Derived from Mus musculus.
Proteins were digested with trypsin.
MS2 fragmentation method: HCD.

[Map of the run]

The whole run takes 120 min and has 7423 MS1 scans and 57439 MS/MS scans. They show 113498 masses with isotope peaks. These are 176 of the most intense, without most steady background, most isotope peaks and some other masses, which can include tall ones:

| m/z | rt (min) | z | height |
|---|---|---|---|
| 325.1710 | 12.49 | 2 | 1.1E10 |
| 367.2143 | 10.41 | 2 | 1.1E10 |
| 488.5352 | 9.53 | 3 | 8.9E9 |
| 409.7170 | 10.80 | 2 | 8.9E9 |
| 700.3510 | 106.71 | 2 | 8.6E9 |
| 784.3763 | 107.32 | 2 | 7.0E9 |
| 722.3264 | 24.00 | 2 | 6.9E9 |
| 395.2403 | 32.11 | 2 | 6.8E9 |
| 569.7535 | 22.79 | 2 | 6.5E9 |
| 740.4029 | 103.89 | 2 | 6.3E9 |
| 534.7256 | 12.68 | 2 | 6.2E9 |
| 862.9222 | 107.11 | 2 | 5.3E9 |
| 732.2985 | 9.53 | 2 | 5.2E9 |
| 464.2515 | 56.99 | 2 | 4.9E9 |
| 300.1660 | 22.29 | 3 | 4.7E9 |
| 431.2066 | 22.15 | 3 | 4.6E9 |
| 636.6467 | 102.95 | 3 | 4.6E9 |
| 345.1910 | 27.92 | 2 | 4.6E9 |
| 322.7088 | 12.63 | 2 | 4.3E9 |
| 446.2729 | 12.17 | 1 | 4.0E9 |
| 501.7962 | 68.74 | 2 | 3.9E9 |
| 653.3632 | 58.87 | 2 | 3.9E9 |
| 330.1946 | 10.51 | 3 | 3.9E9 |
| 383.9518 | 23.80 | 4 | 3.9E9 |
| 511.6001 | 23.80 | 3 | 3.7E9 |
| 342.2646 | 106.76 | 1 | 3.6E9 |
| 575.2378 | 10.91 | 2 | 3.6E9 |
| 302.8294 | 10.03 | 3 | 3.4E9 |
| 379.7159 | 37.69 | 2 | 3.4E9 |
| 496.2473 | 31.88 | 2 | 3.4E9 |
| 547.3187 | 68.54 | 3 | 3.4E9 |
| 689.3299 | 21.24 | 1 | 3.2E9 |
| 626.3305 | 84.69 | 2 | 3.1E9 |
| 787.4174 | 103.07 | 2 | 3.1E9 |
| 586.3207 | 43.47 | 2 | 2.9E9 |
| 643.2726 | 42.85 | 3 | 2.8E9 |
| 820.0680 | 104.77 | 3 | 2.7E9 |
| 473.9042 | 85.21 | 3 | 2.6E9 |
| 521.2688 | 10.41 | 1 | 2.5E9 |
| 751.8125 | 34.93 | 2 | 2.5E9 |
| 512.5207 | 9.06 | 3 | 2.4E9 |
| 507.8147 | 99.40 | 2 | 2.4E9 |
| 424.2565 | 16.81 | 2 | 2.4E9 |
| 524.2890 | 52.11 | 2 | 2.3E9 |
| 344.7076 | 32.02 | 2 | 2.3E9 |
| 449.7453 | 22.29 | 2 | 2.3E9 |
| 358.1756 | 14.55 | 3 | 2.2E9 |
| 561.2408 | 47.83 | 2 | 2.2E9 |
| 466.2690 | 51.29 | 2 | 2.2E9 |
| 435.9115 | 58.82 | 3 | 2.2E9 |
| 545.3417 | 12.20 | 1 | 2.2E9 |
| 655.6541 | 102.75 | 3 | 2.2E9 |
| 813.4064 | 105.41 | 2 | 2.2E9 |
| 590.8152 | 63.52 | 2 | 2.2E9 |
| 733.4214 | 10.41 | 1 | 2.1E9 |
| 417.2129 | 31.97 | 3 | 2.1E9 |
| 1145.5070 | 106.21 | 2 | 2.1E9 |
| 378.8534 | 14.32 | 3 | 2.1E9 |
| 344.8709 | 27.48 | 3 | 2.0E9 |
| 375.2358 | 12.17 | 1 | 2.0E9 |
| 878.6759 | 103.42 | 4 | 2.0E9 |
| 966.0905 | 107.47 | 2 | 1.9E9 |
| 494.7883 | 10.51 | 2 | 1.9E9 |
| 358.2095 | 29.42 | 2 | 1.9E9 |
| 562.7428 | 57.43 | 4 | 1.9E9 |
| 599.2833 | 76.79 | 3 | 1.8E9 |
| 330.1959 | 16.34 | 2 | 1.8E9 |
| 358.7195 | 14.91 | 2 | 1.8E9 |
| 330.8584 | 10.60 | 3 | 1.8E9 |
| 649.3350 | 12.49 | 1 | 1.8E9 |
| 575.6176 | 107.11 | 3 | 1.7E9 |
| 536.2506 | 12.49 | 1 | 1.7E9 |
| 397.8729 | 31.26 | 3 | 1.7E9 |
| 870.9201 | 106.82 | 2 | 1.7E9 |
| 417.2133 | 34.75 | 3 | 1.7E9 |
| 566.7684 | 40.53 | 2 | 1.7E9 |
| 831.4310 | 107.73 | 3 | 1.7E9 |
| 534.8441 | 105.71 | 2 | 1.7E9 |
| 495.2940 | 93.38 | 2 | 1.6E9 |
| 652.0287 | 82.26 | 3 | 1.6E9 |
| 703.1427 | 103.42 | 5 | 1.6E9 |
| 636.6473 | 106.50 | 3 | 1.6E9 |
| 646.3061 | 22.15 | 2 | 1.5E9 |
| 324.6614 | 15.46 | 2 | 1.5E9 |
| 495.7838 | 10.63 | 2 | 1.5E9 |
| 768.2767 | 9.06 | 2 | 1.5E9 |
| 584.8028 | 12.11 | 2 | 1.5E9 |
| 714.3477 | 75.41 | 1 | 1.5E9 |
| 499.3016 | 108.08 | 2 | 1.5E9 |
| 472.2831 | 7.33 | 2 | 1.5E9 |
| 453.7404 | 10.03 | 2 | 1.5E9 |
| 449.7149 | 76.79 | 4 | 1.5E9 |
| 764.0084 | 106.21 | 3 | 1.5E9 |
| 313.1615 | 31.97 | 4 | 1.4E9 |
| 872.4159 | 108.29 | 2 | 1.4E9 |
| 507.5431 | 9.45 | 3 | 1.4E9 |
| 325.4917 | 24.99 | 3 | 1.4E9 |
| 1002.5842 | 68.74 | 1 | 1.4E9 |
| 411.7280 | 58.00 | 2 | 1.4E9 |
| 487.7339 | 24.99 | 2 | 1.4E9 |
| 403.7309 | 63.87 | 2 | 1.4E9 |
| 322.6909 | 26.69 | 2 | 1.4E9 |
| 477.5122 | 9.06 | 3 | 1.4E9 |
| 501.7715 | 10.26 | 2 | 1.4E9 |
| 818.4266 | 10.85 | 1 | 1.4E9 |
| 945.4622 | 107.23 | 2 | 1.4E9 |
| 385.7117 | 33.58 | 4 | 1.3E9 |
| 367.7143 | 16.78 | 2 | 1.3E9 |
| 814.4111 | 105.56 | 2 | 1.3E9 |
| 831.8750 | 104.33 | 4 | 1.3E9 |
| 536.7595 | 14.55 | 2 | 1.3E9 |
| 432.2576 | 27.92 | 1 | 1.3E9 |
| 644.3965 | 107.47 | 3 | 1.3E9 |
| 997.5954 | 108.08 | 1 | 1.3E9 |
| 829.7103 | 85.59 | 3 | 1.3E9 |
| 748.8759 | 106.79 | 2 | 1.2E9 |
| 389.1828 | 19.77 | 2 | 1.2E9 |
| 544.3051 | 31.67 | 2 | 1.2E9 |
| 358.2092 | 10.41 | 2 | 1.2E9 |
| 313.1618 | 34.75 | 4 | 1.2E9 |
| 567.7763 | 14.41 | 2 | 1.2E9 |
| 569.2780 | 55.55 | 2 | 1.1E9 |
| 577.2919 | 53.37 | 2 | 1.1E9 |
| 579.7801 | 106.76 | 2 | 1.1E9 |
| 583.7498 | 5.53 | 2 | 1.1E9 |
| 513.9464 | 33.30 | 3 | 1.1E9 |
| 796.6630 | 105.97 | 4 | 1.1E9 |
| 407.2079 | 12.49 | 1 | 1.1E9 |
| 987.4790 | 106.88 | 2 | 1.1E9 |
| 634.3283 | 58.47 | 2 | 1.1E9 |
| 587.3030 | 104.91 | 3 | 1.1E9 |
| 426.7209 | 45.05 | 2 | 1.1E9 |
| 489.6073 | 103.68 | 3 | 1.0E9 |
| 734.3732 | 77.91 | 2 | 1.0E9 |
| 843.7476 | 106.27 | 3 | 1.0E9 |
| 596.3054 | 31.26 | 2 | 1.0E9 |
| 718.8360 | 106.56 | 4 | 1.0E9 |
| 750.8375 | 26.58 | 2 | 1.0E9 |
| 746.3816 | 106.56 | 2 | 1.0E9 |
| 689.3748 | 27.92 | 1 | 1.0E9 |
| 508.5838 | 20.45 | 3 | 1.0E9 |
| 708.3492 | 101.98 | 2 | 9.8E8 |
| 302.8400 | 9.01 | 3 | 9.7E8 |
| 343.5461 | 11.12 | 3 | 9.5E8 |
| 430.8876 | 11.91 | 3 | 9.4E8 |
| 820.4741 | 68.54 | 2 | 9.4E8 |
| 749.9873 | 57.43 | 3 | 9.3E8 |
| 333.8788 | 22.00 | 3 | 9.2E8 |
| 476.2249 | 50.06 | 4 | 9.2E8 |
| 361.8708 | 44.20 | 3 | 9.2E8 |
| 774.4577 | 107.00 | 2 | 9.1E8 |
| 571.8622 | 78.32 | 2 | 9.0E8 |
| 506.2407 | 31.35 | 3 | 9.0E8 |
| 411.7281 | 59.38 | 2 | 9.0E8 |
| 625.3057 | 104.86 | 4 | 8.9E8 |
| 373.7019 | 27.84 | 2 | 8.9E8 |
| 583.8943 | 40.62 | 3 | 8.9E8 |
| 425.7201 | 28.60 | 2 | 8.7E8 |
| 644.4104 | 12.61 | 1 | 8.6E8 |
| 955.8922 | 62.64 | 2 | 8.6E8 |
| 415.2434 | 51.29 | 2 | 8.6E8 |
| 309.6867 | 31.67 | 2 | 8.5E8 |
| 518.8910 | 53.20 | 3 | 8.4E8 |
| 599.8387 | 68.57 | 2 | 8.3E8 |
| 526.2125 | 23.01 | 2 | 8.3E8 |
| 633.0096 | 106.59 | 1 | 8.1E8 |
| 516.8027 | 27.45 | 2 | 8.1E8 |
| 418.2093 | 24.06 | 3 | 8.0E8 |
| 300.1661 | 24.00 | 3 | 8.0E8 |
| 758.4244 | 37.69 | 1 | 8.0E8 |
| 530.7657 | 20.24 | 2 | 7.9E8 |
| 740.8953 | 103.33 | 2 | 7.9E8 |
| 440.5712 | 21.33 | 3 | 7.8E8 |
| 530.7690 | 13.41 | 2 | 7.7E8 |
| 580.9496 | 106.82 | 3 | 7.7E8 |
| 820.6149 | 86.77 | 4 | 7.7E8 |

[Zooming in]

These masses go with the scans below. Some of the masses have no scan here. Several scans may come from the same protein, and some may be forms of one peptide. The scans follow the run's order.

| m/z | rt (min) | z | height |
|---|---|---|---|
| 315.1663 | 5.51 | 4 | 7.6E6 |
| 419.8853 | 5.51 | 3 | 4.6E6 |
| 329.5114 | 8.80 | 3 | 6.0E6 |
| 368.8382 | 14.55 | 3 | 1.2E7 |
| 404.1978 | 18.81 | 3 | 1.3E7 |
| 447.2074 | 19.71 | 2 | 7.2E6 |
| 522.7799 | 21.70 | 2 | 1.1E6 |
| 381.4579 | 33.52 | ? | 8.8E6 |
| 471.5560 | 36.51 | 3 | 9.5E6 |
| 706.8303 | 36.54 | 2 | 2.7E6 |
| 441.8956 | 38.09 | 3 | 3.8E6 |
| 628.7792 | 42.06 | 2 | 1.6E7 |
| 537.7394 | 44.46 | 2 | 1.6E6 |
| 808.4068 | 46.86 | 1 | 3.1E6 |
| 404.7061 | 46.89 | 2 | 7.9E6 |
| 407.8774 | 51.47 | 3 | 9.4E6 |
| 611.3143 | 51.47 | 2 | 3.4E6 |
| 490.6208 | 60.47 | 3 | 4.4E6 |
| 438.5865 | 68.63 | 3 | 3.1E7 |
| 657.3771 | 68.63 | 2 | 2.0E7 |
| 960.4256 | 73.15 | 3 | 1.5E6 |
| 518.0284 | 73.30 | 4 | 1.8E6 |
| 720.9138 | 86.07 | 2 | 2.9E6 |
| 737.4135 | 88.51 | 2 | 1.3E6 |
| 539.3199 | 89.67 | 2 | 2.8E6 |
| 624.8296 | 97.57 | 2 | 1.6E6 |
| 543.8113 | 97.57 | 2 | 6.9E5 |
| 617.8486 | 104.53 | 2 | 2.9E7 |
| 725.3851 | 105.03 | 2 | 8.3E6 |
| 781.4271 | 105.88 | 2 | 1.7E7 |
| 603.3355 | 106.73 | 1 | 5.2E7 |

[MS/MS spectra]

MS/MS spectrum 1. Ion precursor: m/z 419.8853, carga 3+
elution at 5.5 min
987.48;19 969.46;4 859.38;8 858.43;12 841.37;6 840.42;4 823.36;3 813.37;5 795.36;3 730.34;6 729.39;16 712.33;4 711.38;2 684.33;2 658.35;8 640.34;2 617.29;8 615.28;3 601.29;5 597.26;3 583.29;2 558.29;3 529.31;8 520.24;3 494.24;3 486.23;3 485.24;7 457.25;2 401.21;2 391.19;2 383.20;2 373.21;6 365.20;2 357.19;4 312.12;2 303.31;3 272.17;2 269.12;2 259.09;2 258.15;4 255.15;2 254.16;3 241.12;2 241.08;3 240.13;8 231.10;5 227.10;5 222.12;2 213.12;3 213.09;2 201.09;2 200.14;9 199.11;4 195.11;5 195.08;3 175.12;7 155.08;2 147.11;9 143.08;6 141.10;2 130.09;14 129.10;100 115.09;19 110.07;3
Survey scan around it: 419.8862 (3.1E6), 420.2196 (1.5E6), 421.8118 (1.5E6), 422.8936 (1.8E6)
Interpretation: AAKEEAERPEK
Confidence in the match: probable, 90%
Marked peaks: 129.10 [y1-H2O]; 115.09 [a2]; 987.48 [y8]; 729.39 [y6]; 130.09 [y1-NH3]; 858.43 [y7]; 147.11 [y1]; 529.31 [y4]; 658.35 [y5]; 485.24 [y8-H2O(2+)]; 373.21 [y3]; 143.08 [b2]; 969.46 [y8-H2O]; 258.15 [y2-H2O]; 357.19 [internal-AER]; 840.42 [y7-H2O]; 558.29 [y9(2+)]; 494.24 [y8(2+)]; 486.23 [internal-EAER]; 640.34 [y5-H2O]; 365.20 [y6(2+)]; 711.38 [y6-H2O]; 383.20 [internal-ERP]

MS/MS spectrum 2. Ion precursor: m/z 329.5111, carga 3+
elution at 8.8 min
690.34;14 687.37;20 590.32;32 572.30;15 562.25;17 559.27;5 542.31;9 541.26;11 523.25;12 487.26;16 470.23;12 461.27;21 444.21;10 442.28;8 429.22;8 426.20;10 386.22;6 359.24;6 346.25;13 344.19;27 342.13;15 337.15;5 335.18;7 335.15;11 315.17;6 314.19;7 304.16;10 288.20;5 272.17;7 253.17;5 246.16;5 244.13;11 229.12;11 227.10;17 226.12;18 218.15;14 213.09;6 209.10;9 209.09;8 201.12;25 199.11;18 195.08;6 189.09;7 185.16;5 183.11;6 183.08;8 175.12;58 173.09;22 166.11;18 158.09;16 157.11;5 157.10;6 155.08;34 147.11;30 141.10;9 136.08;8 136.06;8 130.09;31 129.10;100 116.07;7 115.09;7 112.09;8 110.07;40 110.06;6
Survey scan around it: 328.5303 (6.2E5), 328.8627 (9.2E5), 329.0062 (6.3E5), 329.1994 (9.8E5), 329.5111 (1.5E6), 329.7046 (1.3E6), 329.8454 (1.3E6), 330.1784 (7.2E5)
Interpretation: VEAPEDKAK
Confidence in the match: confident, 99%
Marked peaks: 129.10 [y1-H2O]; 590.32 [y5]; 130.09 [y1-NH3]; 147.11 [y1]; 344.19 [y6(2+)]; 201.12 [a2]; 461.27 [y4]; 687.37 [y6]; 342.13 [internal-PED]; 572.30 [y5-H2O]; 218.15 [y2]; 346.25 [y3]; 470.23 [internal-PEDK]; 541.26 [internal-PEDKA]; 229.12 [b2]; 444.21 [internal-EDKA]; 335.18 [y6-H2O(2+)]; 315.17 [internal-DKA]

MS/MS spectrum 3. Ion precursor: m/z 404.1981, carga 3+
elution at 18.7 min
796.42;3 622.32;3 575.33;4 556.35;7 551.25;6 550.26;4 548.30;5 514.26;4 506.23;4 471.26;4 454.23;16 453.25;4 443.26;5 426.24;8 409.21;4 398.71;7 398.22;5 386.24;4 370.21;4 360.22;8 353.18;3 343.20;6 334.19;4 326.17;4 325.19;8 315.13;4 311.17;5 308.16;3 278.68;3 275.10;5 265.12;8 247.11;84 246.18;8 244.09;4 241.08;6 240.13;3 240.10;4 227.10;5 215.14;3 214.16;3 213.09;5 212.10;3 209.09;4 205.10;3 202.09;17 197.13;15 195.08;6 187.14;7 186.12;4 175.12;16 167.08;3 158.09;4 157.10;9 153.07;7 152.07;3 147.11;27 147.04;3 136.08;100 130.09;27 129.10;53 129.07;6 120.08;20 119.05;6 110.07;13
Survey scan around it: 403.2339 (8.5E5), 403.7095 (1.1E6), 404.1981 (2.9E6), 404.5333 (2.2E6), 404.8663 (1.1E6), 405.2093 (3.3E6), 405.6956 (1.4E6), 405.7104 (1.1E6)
Interpretation: unassigned

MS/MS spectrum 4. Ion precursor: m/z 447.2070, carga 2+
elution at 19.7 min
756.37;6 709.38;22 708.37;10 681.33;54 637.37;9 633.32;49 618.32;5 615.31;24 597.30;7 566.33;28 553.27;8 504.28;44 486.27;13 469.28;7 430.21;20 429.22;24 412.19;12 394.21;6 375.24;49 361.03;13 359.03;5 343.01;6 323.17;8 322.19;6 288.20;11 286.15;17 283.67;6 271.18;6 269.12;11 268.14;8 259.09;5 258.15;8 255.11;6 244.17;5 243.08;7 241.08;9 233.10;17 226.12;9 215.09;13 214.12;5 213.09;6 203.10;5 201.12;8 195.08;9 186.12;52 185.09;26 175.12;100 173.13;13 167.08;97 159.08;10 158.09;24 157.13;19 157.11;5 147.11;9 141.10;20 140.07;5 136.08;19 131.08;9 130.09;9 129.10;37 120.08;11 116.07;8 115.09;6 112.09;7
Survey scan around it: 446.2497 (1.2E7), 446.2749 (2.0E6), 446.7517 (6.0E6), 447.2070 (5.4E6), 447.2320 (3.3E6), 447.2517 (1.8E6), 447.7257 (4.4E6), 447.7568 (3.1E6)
Interpretation: EMEESIR
Confidence in the match: confident, 99%
Marked peaks: 175.12 [y1]; 375.24 [y3]; 633.32 [y5]; 504.28 [y4]; 615.31 [y5-H2O]; 158.09 [y1-NH3]; 233.10 [a2]; 486.27 [y4-H2O]; 288.20 [y2]; 243.08 [b2-H2O]; 112.09 [immonium R-NH3]; 271.18 [y2-NH3]; 157.11 [y1-H2O]
Probable co-eluting peptide: SAVAPPGAPK (2+, m/z 447.76): 147.11 [y1]; 159.08 [b2]; 244.17 [y2]; 258.15 [b3]; 469.28 [y5]; 566.33 [y6]; 637.37 [y7]

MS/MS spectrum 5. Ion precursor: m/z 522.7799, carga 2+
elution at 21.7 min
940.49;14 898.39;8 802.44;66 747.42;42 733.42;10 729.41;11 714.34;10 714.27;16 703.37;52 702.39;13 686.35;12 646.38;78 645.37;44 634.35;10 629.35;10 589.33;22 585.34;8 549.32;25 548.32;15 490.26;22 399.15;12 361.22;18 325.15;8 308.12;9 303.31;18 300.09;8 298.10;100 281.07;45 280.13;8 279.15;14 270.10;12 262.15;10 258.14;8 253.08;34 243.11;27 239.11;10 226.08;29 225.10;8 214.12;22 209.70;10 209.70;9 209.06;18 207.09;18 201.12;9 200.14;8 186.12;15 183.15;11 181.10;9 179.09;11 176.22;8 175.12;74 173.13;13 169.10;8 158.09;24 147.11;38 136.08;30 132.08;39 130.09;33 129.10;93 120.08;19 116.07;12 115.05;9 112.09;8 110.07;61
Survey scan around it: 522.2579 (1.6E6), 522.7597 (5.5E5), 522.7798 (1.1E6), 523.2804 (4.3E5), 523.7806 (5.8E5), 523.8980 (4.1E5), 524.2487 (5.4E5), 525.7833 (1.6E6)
Interpretation: NQVNVEVSR
Confidence in the match: confident, 99%
Marked peaks: 175.12 [y1]; 802.44 [y7]; 703.37 [y6]; 226.08 [b2-NH3]; 243.11 [b2]; 158.09 [y1-NH3]; 490.26 [y4]; 589.33 [y5]; 361.22 [y3]; 686.35 [y6-NH3]; 262.15 [y2]; 325.15 [b3-NH3]; 112.09 [immonium R-NH3]; 225.10 [b2-H2O]

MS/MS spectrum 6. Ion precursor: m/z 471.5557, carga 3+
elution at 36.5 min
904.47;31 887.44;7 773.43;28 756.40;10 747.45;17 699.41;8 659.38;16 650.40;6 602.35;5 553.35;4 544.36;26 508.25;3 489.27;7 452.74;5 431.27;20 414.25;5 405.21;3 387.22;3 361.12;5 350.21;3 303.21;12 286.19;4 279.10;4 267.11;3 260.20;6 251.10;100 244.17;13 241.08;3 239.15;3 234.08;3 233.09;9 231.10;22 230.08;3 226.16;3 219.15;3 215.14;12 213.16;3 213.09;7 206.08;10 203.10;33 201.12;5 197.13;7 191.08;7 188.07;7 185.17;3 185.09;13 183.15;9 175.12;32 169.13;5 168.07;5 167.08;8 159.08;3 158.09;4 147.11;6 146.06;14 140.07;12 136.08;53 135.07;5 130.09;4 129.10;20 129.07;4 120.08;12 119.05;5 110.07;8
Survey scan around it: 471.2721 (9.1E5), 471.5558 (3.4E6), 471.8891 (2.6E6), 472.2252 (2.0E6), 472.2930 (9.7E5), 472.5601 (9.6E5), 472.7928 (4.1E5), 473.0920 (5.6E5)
Interpretation: DYTEMNDLQKR
Confidence in the match: confident, 99%
Marked peaks: 251.10 [a2]; 136.08 [immonium Y]; 203.10 [internal-TE-CO]; 175.12 [y1]; 904.47 [y7]; 773.43 [y6]; 544.36 [y4]; 231.10 [internal-TE]; 431.27 [y3]; 659.38 [y5]; 303.21 [y2]; 756.40 [y6-NH3]; 887.44 [y7-NH3]; 213.09 [internal-TE-H2O]; 414.25 [y3-NH3]; 361.12 [internal-MND]; 452.74 [y7(2+)]; 286.19 [y2-NH3]; 279.10 [b2]; 158.09 [y1-NH3]; 508.25 [y8-H2O(2+)]; 230.08 [internal-ND]; 387.22 [y6(2+)]

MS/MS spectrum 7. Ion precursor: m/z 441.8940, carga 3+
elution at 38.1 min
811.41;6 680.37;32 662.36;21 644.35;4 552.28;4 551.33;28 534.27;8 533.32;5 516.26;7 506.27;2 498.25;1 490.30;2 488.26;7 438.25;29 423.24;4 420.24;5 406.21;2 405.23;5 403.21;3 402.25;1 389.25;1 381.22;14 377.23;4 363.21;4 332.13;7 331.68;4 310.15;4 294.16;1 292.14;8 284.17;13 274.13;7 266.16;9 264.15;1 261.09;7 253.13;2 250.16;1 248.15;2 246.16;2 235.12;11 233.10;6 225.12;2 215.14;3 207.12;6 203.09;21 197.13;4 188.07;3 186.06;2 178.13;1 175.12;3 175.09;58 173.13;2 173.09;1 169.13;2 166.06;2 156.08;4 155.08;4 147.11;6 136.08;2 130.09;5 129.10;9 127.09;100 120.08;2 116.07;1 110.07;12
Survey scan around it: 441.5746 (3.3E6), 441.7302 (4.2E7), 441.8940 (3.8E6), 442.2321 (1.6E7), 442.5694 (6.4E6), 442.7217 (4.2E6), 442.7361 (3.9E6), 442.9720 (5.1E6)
Interpretation: GLEAIC[Carbamidomethyl]EKFTR
Confidence in the match: likely, 65%
Not ruled out: something unlisted [unlikely, 35%]
Marked peaks: 680.37 [y5]; 551.33 [y4]; 662.36 [y5-H2O]; 533.32 [y4-H2O]; 405.23 [y3-H2O]; 423.24 [y3]; 331.68 [y5-H2O(2+)]; 175.12 [y1]; 120.08 [immonium F]; 406.21 [y3-NH3]

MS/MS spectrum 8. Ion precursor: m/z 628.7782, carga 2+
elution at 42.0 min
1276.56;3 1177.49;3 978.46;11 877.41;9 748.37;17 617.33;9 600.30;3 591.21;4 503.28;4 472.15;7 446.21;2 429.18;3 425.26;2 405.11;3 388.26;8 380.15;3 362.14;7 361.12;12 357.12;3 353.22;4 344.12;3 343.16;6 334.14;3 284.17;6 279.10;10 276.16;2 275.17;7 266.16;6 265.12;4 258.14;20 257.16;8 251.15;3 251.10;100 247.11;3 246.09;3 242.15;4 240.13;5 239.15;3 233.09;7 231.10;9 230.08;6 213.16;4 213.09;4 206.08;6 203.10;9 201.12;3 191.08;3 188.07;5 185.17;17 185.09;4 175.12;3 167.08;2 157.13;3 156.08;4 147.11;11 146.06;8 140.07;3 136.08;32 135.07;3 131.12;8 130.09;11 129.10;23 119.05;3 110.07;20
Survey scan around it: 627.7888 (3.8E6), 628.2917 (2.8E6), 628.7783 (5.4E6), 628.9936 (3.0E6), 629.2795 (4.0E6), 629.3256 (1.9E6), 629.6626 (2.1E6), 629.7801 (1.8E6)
Compared with scan 6, the neutral mass is about 156.10 Da lighter. The peaks in common include that scan's b2. Moved by the same mass: that scan's y2 to 147.11 (y1 here), y3 to 275.17 (y2 here), y4 to 388.26 (y3 here), y5 to 503.28 (y4 here), y6 to 617.33 (y5 here).
Interpretation: DYTEMNDLQK
Confidence in the match: confident, 99%
Marked peaks: 251.10 [a2]; 136.08 [immonium Y]; 129.10 [y1-H2O]; 258.14 [y2-NH3]; 748.37 [y6]; 361.12 [internal-MND]; 147.11 [y1]; 978.46 [y8]; 130.09 [y1-NH3]; 279.10 [b2]; 877.41 [y7]; 203.10 [internal-TE-CO]; 617.33 [y5]; 231.10 [internal-TE]; 388.26 [y3]; 257.16 [y2-H2O]; 275.17 [y2]; 362.14 [b3-H2O]; 343.16 [internal-NDL]; 230.08 [internal-ND]; 242.15 [internal-LQ]; 213.09 [internal-TE-H2O]; 503.28 [y4]; 265.12 [internal-YT]; 247.11 [internal-YT-H2O]; 246.09 [internal-MN]; 600.30 [y5-NH3]; 380.15 [b3]

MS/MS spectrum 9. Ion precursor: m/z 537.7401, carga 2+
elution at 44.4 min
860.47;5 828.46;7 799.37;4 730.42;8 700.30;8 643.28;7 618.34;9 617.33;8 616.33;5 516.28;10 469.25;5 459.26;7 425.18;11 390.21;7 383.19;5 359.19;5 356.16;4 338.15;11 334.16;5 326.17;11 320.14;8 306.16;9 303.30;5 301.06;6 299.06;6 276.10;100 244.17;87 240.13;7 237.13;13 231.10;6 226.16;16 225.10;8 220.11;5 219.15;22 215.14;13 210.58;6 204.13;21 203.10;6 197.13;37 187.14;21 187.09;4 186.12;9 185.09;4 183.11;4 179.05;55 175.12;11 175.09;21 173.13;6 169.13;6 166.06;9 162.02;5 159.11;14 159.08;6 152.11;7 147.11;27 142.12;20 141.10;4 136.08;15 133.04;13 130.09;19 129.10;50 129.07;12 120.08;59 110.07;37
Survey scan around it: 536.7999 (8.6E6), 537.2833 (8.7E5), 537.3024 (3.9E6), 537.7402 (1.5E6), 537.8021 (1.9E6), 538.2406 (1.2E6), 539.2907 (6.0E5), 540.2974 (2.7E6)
Interpretation: AEHSFAGVPC[Carbamidomethyl]
Confidence in the match: confident, 99%
Marked peaks: 276.10 [y2]; 120.08 [immonium F]; 179.05 [y1]; 110.07 [immonium H]; 133.04 [immonium C(cam)]; 425.18 [b4]; 338.15 [b3]; 700.30 [b7]; 320.14 [b3-H2O]; 643.28 [b6]; 799.37 [b8]

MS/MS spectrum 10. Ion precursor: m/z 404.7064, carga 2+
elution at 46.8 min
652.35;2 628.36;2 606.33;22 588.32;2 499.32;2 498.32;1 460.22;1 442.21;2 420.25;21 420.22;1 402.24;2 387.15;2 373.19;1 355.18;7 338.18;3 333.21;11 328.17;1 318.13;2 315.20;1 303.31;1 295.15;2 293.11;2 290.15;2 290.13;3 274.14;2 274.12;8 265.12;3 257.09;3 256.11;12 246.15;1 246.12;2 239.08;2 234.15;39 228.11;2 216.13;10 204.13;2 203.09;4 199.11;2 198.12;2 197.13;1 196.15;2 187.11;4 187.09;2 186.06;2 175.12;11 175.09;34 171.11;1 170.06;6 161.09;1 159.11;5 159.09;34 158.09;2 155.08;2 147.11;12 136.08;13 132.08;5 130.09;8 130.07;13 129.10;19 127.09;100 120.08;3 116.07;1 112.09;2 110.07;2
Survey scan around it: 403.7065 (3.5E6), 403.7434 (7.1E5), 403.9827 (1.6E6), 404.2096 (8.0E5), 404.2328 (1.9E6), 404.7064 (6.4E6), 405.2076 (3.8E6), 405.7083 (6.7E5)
Interpretation: AMWSVSK
Confidence in the match: confident, 99%
Marked peaks: 234.15 [y2]; 175.09 [a2]; 159.09 [immonium W]; 606.33 [y5]; 420.25 [y4]; 129.10 [y1-H2O]; 147.11 [y1]; 256.11 [internal-WS-H2O]; 333.21 [y3]; 216.13 [y2-H2O]; 274.12 [internal-WS]; 130.09 [y1-NH3]; 355.18 [internal-WSV-H2O]; 159.11 [internal-SV-CO]; 187.11 [internal-SV]; 203.09 [b2]; 290.13 [internal-MW-CO]; 588.32 [y5-H2O]; 402.24 [y4-H2O]; 274.14 [internal-SVS]; 246.12 [internal-WS-CO]; 318.13 [internal-MW]; 295.15 [y5-NH3(2+)]; 373.19 [internal-WSV]; 315.20 [y3-H2O]; 460.22 [internal-WSVS]

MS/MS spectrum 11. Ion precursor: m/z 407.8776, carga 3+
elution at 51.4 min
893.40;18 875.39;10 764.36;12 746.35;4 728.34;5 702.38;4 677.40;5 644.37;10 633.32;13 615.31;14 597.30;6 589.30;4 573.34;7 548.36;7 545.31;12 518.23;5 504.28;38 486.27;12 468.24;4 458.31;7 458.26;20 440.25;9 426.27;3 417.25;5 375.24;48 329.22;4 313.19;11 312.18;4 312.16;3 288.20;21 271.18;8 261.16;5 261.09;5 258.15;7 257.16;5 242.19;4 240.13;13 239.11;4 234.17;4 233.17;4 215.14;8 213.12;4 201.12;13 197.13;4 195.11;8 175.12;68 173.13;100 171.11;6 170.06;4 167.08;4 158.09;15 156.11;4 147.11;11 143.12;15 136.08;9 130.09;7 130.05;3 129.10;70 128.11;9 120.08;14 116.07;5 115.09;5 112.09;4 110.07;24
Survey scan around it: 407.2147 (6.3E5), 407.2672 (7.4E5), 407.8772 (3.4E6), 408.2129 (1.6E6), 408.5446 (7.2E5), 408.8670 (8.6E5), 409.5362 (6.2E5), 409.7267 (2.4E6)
Against scan 4, this peptide measures about 328.21 Da heavier. The peaks in common include scan 4's y1, y2, y3, y4 and y5.
Interpretation: SLKEMEESIR
Confidence in the match: confident, 99%
Marked peaks: 173.13 [a2]; 175.12 [y1]; 375.24 [y3]; 504.28 [y4]; 288.20 [y2]; 458.26 [b4]; 893.40 [y7]; 158.09 [y1-NH3]; 615.31 [y5-H2O]; 201.12 [b2]; 633.32 [y5]; 240.13 [internal-KE-H2O]; 764.36 [y6]; 486.27 [y4-H2O]; 875.39 [y7-H2O]; 440.25 [b4-H2O]; 271.18 [y2-NH3]; 258.15 [internal-KE]; 518.23 [internal-KEME]; 261.09 [internal-EM]; 746.35 [y6-H2O]; 112.09 [immonium R-NH3]; 329.22 [b3]; 589.30 [b5]; 242.19 [internal-LK]

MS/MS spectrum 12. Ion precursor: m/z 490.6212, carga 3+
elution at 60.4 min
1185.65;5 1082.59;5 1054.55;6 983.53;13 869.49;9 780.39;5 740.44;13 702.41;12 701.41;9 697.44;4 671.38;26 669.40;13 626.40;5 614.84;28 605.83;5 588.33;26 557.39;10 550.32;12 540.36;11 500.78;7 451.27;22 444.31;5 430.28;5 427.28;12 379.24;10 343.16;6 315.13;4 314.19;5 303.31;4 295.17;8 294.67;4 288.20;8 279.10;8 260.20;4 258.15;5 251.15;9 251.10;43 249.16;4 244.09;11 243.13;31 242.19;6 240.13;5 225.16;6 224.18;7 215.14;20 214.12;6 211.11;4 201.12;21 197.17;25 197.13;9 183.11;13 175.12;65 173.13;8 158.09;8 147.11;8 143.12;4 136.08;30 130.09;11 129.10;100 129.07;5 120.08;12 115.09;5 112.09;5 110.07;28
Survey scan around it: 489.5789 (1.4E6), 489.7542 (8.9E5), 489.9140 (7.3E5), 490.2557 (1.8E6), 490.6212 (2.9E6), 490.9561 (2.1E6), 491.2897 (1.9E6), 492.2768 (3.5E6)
Interpretation: KLEVNEAELLRR
Confidence in the match: confident, 99%
Marked peaks: 175.12 [y1]; 614.84 [y10(2+)]; 671.38 [y11(2+)]; 983.53 [y8-NH3]; 669.40 [y5-NH3]; 740.44 [y6-NH3]; 427.28 [y3-NH3]; 550.32 [y9(2+)]; 540.36 [y4-NH3]; 379.24 [y6(2+)]; 557.39 [y4]; 869.49 [y7-NH3]; 158.09 [y1-NH3]; 500.78 [y8(2+)]; 224.18 [b2-H2O]; 343.16 [internal-EVN]; 225.16 [b2-NH3]; 242.19 [b2]; 112.09 [immonium R-NH3]; 444.31 [y3]; 314.19 [y2-NH3]; 605.83 [y10-H2O(2+)]; 1082.59 [y9-NH3]; 315.13 [internal-NEA]

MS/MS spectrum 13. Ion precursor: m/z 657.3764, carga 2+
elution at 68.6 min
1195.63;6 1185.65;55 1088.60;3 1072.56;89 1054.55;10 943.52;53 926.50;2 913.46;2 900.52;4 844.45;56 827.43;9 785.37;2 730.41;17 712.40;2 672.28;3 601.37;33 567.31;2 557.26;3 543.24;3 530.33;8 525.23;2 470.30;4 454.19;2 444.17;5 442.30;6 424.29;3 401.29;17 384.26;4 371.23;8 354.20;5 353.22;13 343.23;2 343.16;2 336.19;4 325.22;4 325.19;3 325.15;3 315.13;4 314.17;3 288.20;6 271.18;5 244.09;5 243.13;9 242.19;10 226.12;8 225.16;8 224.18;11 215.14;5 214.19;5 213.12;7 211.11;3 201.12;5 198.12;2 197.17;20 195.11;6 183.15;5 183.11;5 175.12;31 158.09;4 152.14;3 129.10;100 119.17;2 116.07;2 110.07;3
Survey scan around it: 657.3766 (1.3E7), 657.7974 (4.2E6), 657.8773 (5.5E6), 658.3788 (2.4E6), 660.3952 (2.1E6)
Against scan 12, the neutral mass is about 156.10 Da lighter. The peaks in common include scan 12's b2 and y1. Moved by the same mass: that scan's y3 to 288.20 (y2 here), y4 to 401.29 (y3 here).
Interpretation: KLEVNEAELLR
Confidence in the match: confident, 99%
Marked peaks: 1072.56 [y9]; 844.45 [y7]; 1185.65 [y10]; 943.52 [y8]; 601.37 [y5]; 175.12 [y1]; 730.41 [y6]; 401.29 [y3]; 353.22 [b3-H2O]; 224.18 [b2-H2O]; 1054.55 [y9-H2O]; 242.19 [b2]; 243.13 [internal-LE]; 827.43 [y7-NH3]; 225.16 [b2-NH3]; 371.23 [b3]; 530.33 [y4]; 442.30 [a4]; 288.20 [y2]; 244.09 [internal-NE]; 214.19 [a2]; 271.18 [y2-NH3]; 444.17 [internal-NEAE]; 215.14 [internal-LE-CO]; 354.20 [b3-NH3]; 470.30 [b4]; 384.26 [y3-NH3]; 158.09 [y1-NH3]; 315.13 [internal-NEA]; 314.17 [internal-AEL]; 325.15 [internal-EVN-H2O]; 712.40 [y6-H2O]; 343.16 [internal-EVN]; 913.46 [b8]; 567.31 [b5-NH3]; 926.50 [y8-NH3]; 343.23 [a3]

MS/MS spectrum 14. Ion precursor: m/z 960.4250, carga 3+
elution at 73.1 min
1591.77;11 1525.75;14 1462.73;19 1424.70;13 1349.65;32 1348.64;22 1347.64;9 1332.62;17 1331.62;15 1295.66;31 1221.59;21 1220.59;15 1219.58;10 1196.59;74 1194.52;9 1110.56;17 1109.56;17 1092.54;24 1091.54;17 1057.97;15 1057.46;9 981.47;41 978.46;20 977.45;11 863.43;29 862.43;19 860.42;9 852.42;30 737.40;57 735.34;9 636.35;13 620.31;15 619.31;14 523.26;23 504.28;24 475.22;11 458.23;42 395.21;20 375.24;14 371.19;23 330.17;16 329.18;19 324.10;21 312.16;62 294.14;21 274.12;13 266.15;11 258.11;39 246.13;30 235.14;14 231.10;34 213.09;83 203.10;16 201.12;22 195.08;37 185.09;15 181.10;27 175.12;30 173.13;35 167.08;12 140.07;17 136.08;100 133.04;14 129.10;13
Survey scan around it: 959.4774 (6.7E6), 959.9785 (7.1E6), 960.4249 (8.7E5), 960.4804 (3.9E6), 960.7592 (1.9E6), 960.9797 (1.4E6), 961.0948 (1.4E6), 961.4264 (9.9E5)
Interpretation: ETVYC[Carbamidomethyl]LNDDDETEVSKEDTIQGYR
Confidence in the match: confident, 99%
Marked peaks: 136.08 [immonium Y]; 213.09 [b2-H2O]; 1196.59 [y10]; 312.16 [b3-H2O]; 737.40 [y6]; 458.23 [internal-DTIQ]; 981.47 [y8]; 173.13 [internal-TV-CO]; 231.10 [b2]; 1295.66 [y11]; 852.42 [y7]; 246.13 [internal-C[Carbamidomethyl]L-CO]; 175.12 [y1]; 1092.54 [y9-NH3]; 523.26 [y4]; 201.12 [internal-TV]; 324.10 [internal-YC[Carbamidomethyl]]; 395.21 [y3]; 1091.54 [y9-H2O]; 1110.56 [y9 iso1]; 1109.56 [y9]; 330.17 [b3]; 203.10 [a2]; 1057.97 [y18(2+) iso1]; 1525.75 [y13]; 133.04 [immonium C(cam)]; 636.35 [y5]; 274.12 [internal-C[Carbamidomethyl]L]; 1424.70 [y12]; 475.22 [b4-H2O]; 1057.46 [y18(2+)]

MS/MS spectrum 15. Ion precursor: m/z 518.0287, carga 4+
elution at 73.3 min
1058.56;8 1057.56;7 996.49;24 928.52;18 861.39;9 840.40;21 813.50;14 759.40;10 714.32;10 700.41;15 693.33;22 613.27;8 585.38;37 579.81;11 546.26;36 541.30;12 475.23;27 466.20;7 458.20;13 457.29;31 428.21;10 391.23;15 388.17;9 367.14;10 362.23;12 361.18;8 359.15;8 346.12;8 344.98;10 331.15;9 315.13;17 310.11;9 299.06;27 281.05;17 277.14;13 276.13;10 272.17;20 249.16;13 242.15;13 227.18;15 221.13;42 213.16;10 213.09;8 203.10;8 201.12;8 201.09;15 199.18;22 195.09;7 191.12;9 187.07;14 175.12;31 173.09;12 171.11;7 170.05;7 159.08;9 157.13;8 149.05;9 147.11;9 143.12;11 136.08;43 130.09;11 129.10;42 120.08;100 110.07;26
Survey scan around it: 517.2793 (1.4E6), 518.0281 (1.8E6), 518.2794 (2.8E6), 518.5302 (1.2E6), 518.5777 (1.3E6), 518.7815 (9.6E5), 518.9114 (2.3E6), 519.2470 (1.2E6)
Interpretation: ILAENLGEATEDLDKGKPR
Confidence in the match: confident, 99%
Marked peaks: 585.38 [y5]; 175.12 [y1]; 457.29 [y4]; 199.18 [a2]; 272.17 [y2]; 928.52 [y8]; 315.13 [internal-AEN]; 227.18 [b2]; 700.41 [y6]; 813.50 [y7]; 541.30 [b5]; 579.81 [y10(2+)]; 428.21 [internal-LAEN]; 346.12 [internal-TED]; 1058.56 [y9 iso1]; 359.15 [internal-GEAT]; 1057.56 [y9]
Probable co-eluting peptide: TFDGHGVFFANGER (3+, m/z 518.58): 361.18 [y3]; 475.23 [y4]; 546.26 [y5]; 693.33 [y6]; 714.32 [b7]; 840.40 [y7]; 861.39 [b8]; 996.49 [y9]

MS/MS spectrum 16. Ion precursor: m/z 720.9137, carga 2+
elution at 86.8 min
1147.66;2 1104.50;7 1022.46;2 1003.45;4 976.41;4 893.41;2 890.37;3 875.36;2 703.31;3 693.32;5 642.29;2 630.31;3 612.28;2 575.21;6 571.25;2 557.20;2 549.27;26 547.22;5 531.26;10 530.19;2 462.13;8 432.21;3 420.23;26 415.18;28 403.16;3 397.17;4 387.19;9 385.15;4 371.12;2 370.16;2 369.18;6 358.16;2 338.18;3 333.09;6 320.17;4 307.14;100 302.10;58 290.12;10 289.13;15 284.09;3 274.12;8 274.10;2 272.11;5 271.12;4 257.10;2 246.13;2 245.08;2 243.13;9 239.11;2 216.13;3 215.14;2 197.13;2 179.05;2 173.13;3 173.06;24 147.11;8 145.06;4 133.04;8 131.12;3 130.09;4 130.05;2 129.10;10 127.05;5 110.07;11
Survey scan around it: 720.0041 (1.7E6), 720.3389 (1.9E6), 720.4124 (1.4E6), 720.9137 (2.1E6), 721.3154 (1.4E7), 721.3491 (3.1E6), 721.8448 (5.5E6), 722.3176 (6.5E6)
Interpretation: unidentified

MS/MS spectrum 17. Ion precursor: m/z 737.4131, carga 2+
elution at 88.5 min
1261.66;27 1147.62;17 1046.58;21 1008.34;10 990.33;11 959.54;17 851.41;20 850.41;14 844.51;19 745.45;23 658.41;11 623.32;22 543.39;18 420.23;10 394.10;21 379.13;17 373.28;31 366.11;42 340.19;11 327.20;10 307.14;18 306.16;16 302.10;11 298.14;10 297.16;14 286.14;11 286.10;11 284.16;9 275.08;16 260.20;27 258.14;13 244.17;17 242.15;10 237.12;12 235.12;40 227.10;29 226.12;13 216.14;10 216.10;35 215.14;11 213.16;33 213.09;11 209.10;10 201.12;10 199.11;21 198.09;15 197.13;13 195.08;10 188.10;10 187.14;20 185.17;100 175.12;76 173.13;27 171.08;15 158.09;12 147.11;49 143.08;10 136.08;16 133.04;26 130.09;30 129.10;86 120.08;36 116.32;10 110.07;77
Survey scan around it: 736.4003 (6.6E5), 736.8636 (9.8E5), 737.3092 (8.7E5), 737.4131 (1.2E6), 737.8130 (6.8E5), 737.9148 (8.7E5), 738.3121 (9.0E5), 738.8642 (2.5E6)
Interpretation: IVNTSDVSDGILLK
Confidence in the match: confident, 99%
Marked peaks: 185.17 [a2]; 129.10 [y1-H2O]; 147.11 [y1]; 213.16 [b2]; 373.28 [y3]; 130.09 [y1-NH3]; 1261.66 [y12]; 260.20 [y2]; 745.45 [y7]; 1046.58 [y10]; 844.51 [y8]; 543.39 [y5]; 1147.62 [y11]; 959.54 [y9]; 286.14 [internal-DGI]; 658.41 [y6]; 327.20 [b3]

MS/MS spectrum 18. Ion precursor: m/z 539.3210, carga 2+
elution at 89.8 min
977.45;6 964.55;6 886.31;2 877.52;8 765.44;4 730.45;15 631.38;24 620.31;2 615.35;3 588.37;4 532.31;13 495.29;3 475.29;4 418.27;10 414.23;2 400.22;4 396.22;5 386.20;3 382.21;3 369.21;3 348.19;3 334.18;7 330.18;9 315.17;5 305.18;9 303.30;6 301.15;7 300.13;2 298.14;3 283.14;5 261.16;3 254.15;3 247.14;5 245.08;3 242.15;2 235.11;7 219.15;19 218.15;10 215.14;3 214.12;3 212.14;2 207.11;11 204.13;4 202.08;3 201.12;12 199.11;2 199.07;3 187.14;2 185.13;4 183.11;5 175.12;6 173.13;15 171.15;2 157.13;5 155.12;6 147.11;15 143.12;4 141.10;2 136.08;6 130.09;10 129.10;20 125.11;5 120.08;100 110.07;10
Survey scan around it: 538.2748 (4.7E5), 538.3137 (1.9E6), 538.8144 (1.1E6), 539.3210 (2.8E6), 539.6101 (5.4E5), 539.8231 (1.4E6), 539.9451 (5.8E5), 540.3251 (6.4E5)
Interpretation: LSFVVNSLAK
Confidence in the match: confident, 99%
Marked peaks: 120.08 [immonium F]; 631.38 [y6]; 129.10 [y1-H2O]; 219.15 [internal-FV-CO]; 173.13 [a2]; 147.11 [y1]; 730.45 [y7]; 532.31 [y5]; 201.12 [b2]; 207.11 [internal-SF-CO]; 418.27 [y4]; 218.15 [y2]; 130.09 [y1-NH3]; 330.18 [b3-H2O]; 877.52 [y8]; 334.18 [internal-SFV]; 301.15 [internal-VNS]; 235.11 [internal-SF]; 964.55 [y9]; 157.13 [internal-LA-CO]; 247.14 [internal-FV]; 315.17 [internal-NSL]; 183.11 [b2-H2O]; 283.14 [internal-VNS-H2O]; 185.13 [internal-LA]; 400.22 [internal-VVNS]; 348.19 [b3]; 202.08 [internal-NS]; 214.12 [internal-VN]; 386.20 [internal-NSLA]; 414.23 [internal-VNSL]

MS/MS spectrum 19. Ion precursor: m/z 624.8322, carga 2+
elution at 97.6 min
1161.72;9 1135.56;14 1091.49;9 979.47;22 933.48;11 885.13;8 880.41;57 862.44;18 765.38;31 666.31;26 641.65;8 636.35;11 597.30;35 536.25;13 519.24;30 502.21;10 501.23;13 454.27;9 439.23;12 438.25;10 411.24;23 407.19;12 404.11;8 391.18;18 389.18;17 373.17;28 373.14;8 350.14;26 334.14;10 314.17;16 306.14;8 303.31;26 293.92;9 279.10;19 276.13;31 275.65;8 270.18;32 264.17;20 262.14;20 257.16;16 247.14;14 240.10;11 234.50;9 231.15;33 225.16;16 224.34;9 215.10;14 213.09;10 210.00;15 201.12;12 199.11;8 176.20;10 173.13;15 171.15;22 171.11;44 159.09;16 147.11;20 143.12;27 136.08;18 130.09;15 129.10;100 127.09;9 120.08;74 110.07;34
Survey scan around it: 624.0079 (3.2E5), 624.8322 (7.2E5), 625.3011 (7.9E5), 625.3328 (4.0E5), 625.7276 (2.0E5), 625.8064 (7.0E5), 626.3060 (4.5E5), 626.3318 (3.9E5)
Interpretation: LGVVDVFQEDK
Confidence in the match: confident, 99%
Marked peaks: 129.10 [y1-H2O]; 120.08 [immonium F]; 880.41 [y7]; 171.11 [b2]; 270.18 [b3]; 765.38 [y6]; 519.24 [y4]; 373.17 [y3-H2O]; 143.12 [a2]; 666.31 [y5]; 979.47 [y8]; 262.14 [y2]; 147.11 [y1]; 391.18 [y3]; 314.17 [internal-VVD]; 130.09 [y1-NH3]; 1135.56 [y10]; 501.23 [y4-H2O]; 502.21 [y4-NH3]; 373.14 [internal-QED]

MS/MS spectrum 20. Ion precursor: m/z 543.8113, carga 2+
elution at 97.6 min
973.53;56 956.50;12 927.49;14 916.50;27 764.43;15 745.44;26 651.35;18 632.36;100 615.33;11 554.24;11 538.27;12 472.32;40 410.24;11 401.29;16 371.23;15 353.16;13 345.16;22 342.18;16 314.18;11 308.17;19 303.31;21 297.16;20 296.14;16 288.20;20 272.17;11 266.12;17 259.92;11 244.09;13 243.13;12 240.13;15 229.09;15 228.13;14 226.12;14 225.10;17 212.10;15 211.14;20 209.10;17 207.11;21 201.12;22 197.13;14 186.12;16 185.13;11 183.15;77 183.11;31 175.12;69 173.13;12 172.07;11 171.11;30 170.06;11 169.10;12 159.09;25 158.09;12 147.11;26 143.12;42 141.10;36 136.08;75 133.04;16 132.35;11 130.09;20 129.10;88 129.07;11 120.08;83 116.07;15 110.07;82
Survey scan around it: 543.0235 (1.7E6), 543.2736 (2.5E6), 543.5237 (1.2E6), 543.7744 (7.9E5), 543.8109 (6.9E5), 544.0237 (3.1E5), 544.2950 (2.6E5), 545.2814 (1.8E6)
Interpretation: LGGNIC[Carbamidomethyl]ALLR
Confidence in the match: confident, 99%
Marked peaks: 632.36 [y5]; 175.12 [y1]; 973.53 [y9]; 143.12 [a2]; 472.32 [y4]; 171.11 [b2]; 916.50 [y8]; 745.44 [y6]; 345.16 [internal-IC[Carbamidomethyl]A]; 288.20 [y2]; 308.17 [y5-NH3(2+)]; 342.18 [b4]; 133.04 [immonium C(cam)]; 401.29 [y3]; 229.09 [internal-GGN]; 228.13 [b3]; 158.09 [y1-NH3]; 956.50 [y9-NH3]; 615.33 [y5-NH3]; 314.18 [a4]

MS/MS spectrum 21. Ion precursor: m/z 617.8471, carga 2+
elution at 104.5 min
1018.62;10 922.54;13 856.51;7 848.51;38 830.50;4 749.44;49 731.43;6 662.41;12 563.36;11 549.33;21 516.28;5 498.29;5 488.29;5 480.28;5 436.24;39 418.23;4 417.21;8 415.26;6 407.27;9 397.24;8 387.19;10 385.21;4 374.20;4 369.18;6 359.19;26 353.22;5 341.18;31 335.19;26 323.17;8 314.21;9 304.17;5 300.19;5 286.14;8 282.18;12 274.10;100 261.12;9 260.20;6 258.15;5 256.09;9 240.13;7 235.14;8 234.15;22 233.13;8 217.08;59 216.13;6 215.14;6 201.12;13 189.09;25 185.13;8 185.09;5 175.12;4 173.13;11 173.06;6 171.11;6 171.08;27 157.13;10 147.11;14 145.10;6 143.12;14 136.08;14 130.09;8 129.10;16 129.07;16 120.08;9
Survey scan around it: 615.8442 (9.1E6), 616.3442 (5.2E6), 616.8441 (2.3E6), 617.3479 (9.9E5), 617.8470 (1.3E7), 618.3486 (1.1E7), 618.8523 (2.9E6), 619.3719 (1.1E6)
Interpretation: TDGLVSLLTTSK
Confidence in the match: probable, 90%
Marked peaks: 274.10 [b3]; 217.08 [b2]; 749.44 [y7]; 436.24 [y4]; 848.51 [y8]; 359.19 [a4]; 335.19 [y3]; 189.09 [a2]; 234.15 [y2]; 549.33 [y5]; 129.10 [y1-H2O]; 147.11 [y1]; 143.12 [internal-GL-CO]; 201.12 [internal-SL]; 282.18 [internal-LVS-H2O]; 662.41 [y6]; 173.13 [internal-SL-CO]; 1018.62 [y10]; 387.19 [b4]; 314.21 [internal-SLL]; 256.09 [b3-H2O]; 130.09 [y1-NH3]; 286.14 [internal-DGL]; 415.26 [internal-SLLT]; 216.13 [y2-H2O]; 173.06 [internal-DG]; 215.14 [internal-LT]; 369.18 [b4-H2O]; 731.43 [y7-H2O]; 171.11 [internal-GL]; 300.19 [internal-LVS]; 830.50 [y8-H2O]; 418.23 [y4-H2O]; 385.21 [internal-DGLV]

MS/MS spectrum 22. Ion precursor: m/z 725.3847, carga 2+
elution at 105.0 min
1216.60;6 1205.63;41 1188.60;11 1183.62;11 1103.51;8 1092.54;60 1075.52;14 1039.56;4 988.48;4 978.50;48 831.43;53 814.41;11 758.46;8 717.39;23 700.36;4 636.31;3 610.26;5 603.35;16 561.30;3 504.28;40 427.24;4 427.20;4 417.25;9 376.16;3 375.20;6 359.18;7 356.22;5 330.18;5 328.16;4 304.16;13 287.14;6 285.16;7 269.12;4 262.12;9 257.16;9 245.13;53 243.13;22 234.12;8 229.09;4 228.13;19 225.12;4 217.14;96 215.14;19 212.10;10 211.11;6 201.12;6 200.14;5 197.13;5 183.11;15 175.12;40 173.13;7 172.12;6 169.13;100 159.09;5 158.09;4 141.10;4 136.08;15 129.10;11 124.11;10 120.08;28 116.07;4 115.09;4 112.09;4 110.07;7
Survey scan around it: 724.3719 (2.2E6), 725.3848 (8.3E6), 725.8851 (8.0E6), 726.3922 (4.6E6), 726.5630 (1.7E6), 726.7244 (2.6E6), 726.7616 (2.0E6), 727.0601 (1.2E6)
Interpretation: LMLNFNNVSIER
Confidence in the match: confident, 99%
Marked peaks: 217.14 [a2]; 1092.54 [y9]; 245.13 [b2]; 831.43 [y7]; 978.50 [y8]; 1205.63 [y10]; 175.12 [y1]; 504.28 [y4]; 120.08 [immonium F]; 717.39 [y6]; 243.13 [internal-IE]; 215.14 [internal-IE-CO]; 228.13 [internal-LN]; 603.35 [y5]; 183.11 [internal-SI-H2O]; 1075.52 [y9-NH3]; 304.16 [y2]; 1188.60 [y10-NH3]; 814.41 [y7-NH3]; 262.12 [internal-NF]; 417.25 [y3]; 234.12 [internal-NF-CO]; 359.18 [internal-MLN]; 173.13 [internal-SI-CO]; 287.14 [y2-NH3]; 201.12 [internal-SI]; 375.20 [internal-LNF]; 200.14 [internal-LN-CO]; 700.36 [y6-NH3]; 158.09 [y1-NH3]; 112.09 [immonium R-NH3]; 225.12 [internal-IE-H2O]; 328.16 [internal-NNV]; 229.09 [internal-NN]; 376.16 [internal-NFN]

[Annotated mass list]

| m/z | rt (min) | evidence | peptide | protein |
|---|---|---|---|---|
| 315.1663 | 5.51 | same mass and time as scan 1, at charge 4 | AAKEEAERPEK | Prkcsh |
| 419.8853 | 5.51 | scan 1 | AAKEEAERPEK | Prkcsh |
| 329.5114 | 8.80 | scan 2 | VEAPEDKAK | Hspa4l |
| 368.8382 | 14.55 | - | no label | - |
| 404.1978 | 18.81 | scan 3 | no label | - |
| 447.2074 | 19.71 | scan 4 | EMEESIR | Prkcsh |
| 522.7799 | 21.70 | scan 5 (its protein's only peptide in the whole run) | NQVNVEVSR | Gabrp (rests on one peptide) |
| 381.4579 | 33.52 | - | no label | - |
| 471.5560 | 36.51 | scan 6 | DYTEMNDLQKR | Gpx1 |
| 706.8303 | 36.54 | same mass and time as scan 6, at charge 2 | DYTEMNDLQKR | Gpx1 |
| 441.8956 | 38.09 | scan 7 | GLEAIC[Carbamidomethyl]EKFTR (uncertain) | Dhcr24, if the peptide is right |
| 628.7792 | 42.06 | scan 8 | DYTEMNDLQK | Gpx1 |
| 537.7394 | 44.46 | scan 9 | AEHSFAGVPC[Carbamidomethyl] | Galk1 |
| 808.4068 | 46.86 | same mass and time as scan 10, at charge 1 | AMWSVSK | Bpifb1 |
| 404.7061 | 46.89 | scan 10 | AMWSVSK | Bpifb1 |
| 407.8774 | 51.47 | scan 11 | SLKEMEESIR | Prkcsh |
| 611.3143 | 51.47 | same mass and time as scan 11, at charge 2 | SLKEMEESIR | Prkcsh |
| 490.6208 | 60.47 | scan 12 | KLEVNEAELLRR | Cavin1 |
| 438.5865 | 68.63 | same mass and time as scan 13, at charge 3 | KLEVNEAELLR | Cavin1 |
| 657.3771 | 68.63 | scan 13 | KLEVNEAELLR | Cavin1 |
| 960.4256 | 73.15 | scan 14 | ETVYC[Carbamidomethyl]LNDDDETEVSKEDTIQGYR | Xrcc5 |
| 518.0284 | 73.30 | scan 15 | ILAENLGEATEDLDKGKPR | Vps13c |
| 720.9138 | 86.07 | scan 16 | no label | - |
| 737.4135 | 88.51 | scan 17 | IVNTSDVSDGILLK | Vps13c |
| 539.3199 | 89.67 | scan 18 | LSFVVNSLAK | Bpifb1 |
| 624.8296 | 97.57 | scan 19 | LGVVDVFQEDK | Serpinb9 |
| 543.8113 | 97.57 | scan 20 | LGGNIC[Carbamidomethyl]ALLR | Pmvk |
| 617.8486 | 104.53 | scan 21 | TDGLVSLLTTSK | Galk1 |
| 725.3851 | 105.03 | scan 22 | LMLNFNNVSIER | Bpifb1 |
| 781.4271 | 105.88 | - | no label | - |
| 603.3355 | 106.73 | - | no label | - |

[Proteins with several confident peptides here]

- Scans 1, 4 and 11: 3 peptides of Glucosidase 2 subunit beta (Prkcsh, O08795). These scans cover residues 178-188 and 376-385 of its 521 residues.
- Scans 6 and 8: 2 peptides of Glutathione peroxidase 1 (Gpx1, P11352). These scans cover residues 53-63 of its 201 residues.
- Scans 9 and 21: 2 peptides of Galactokinase (Galk1, Q9R0N0). These scans cover residues 69-80 and 173-182 of its 392 residues.
- Scans 10, 18 and 22: 3 peptides of BPI fold-containing family B member 1 (Bpifb1, Q61114). These scans cover residues 172-181, 394-405 and 458-464 of its 474 residues.
- Scans 12 and 13: 2 peptides of Caveolae-associated protein 1 (Cavin1, O54724). These scans cover residues 139-150 of its 392 residues.
- Scans 15 and 17: 2 peptides of Intermembrane lipid transfer protein VPS13C (Vps13c, Q8BX70). These scans cover residues 1364-1382 and 1492-1505 of its 3748 residues.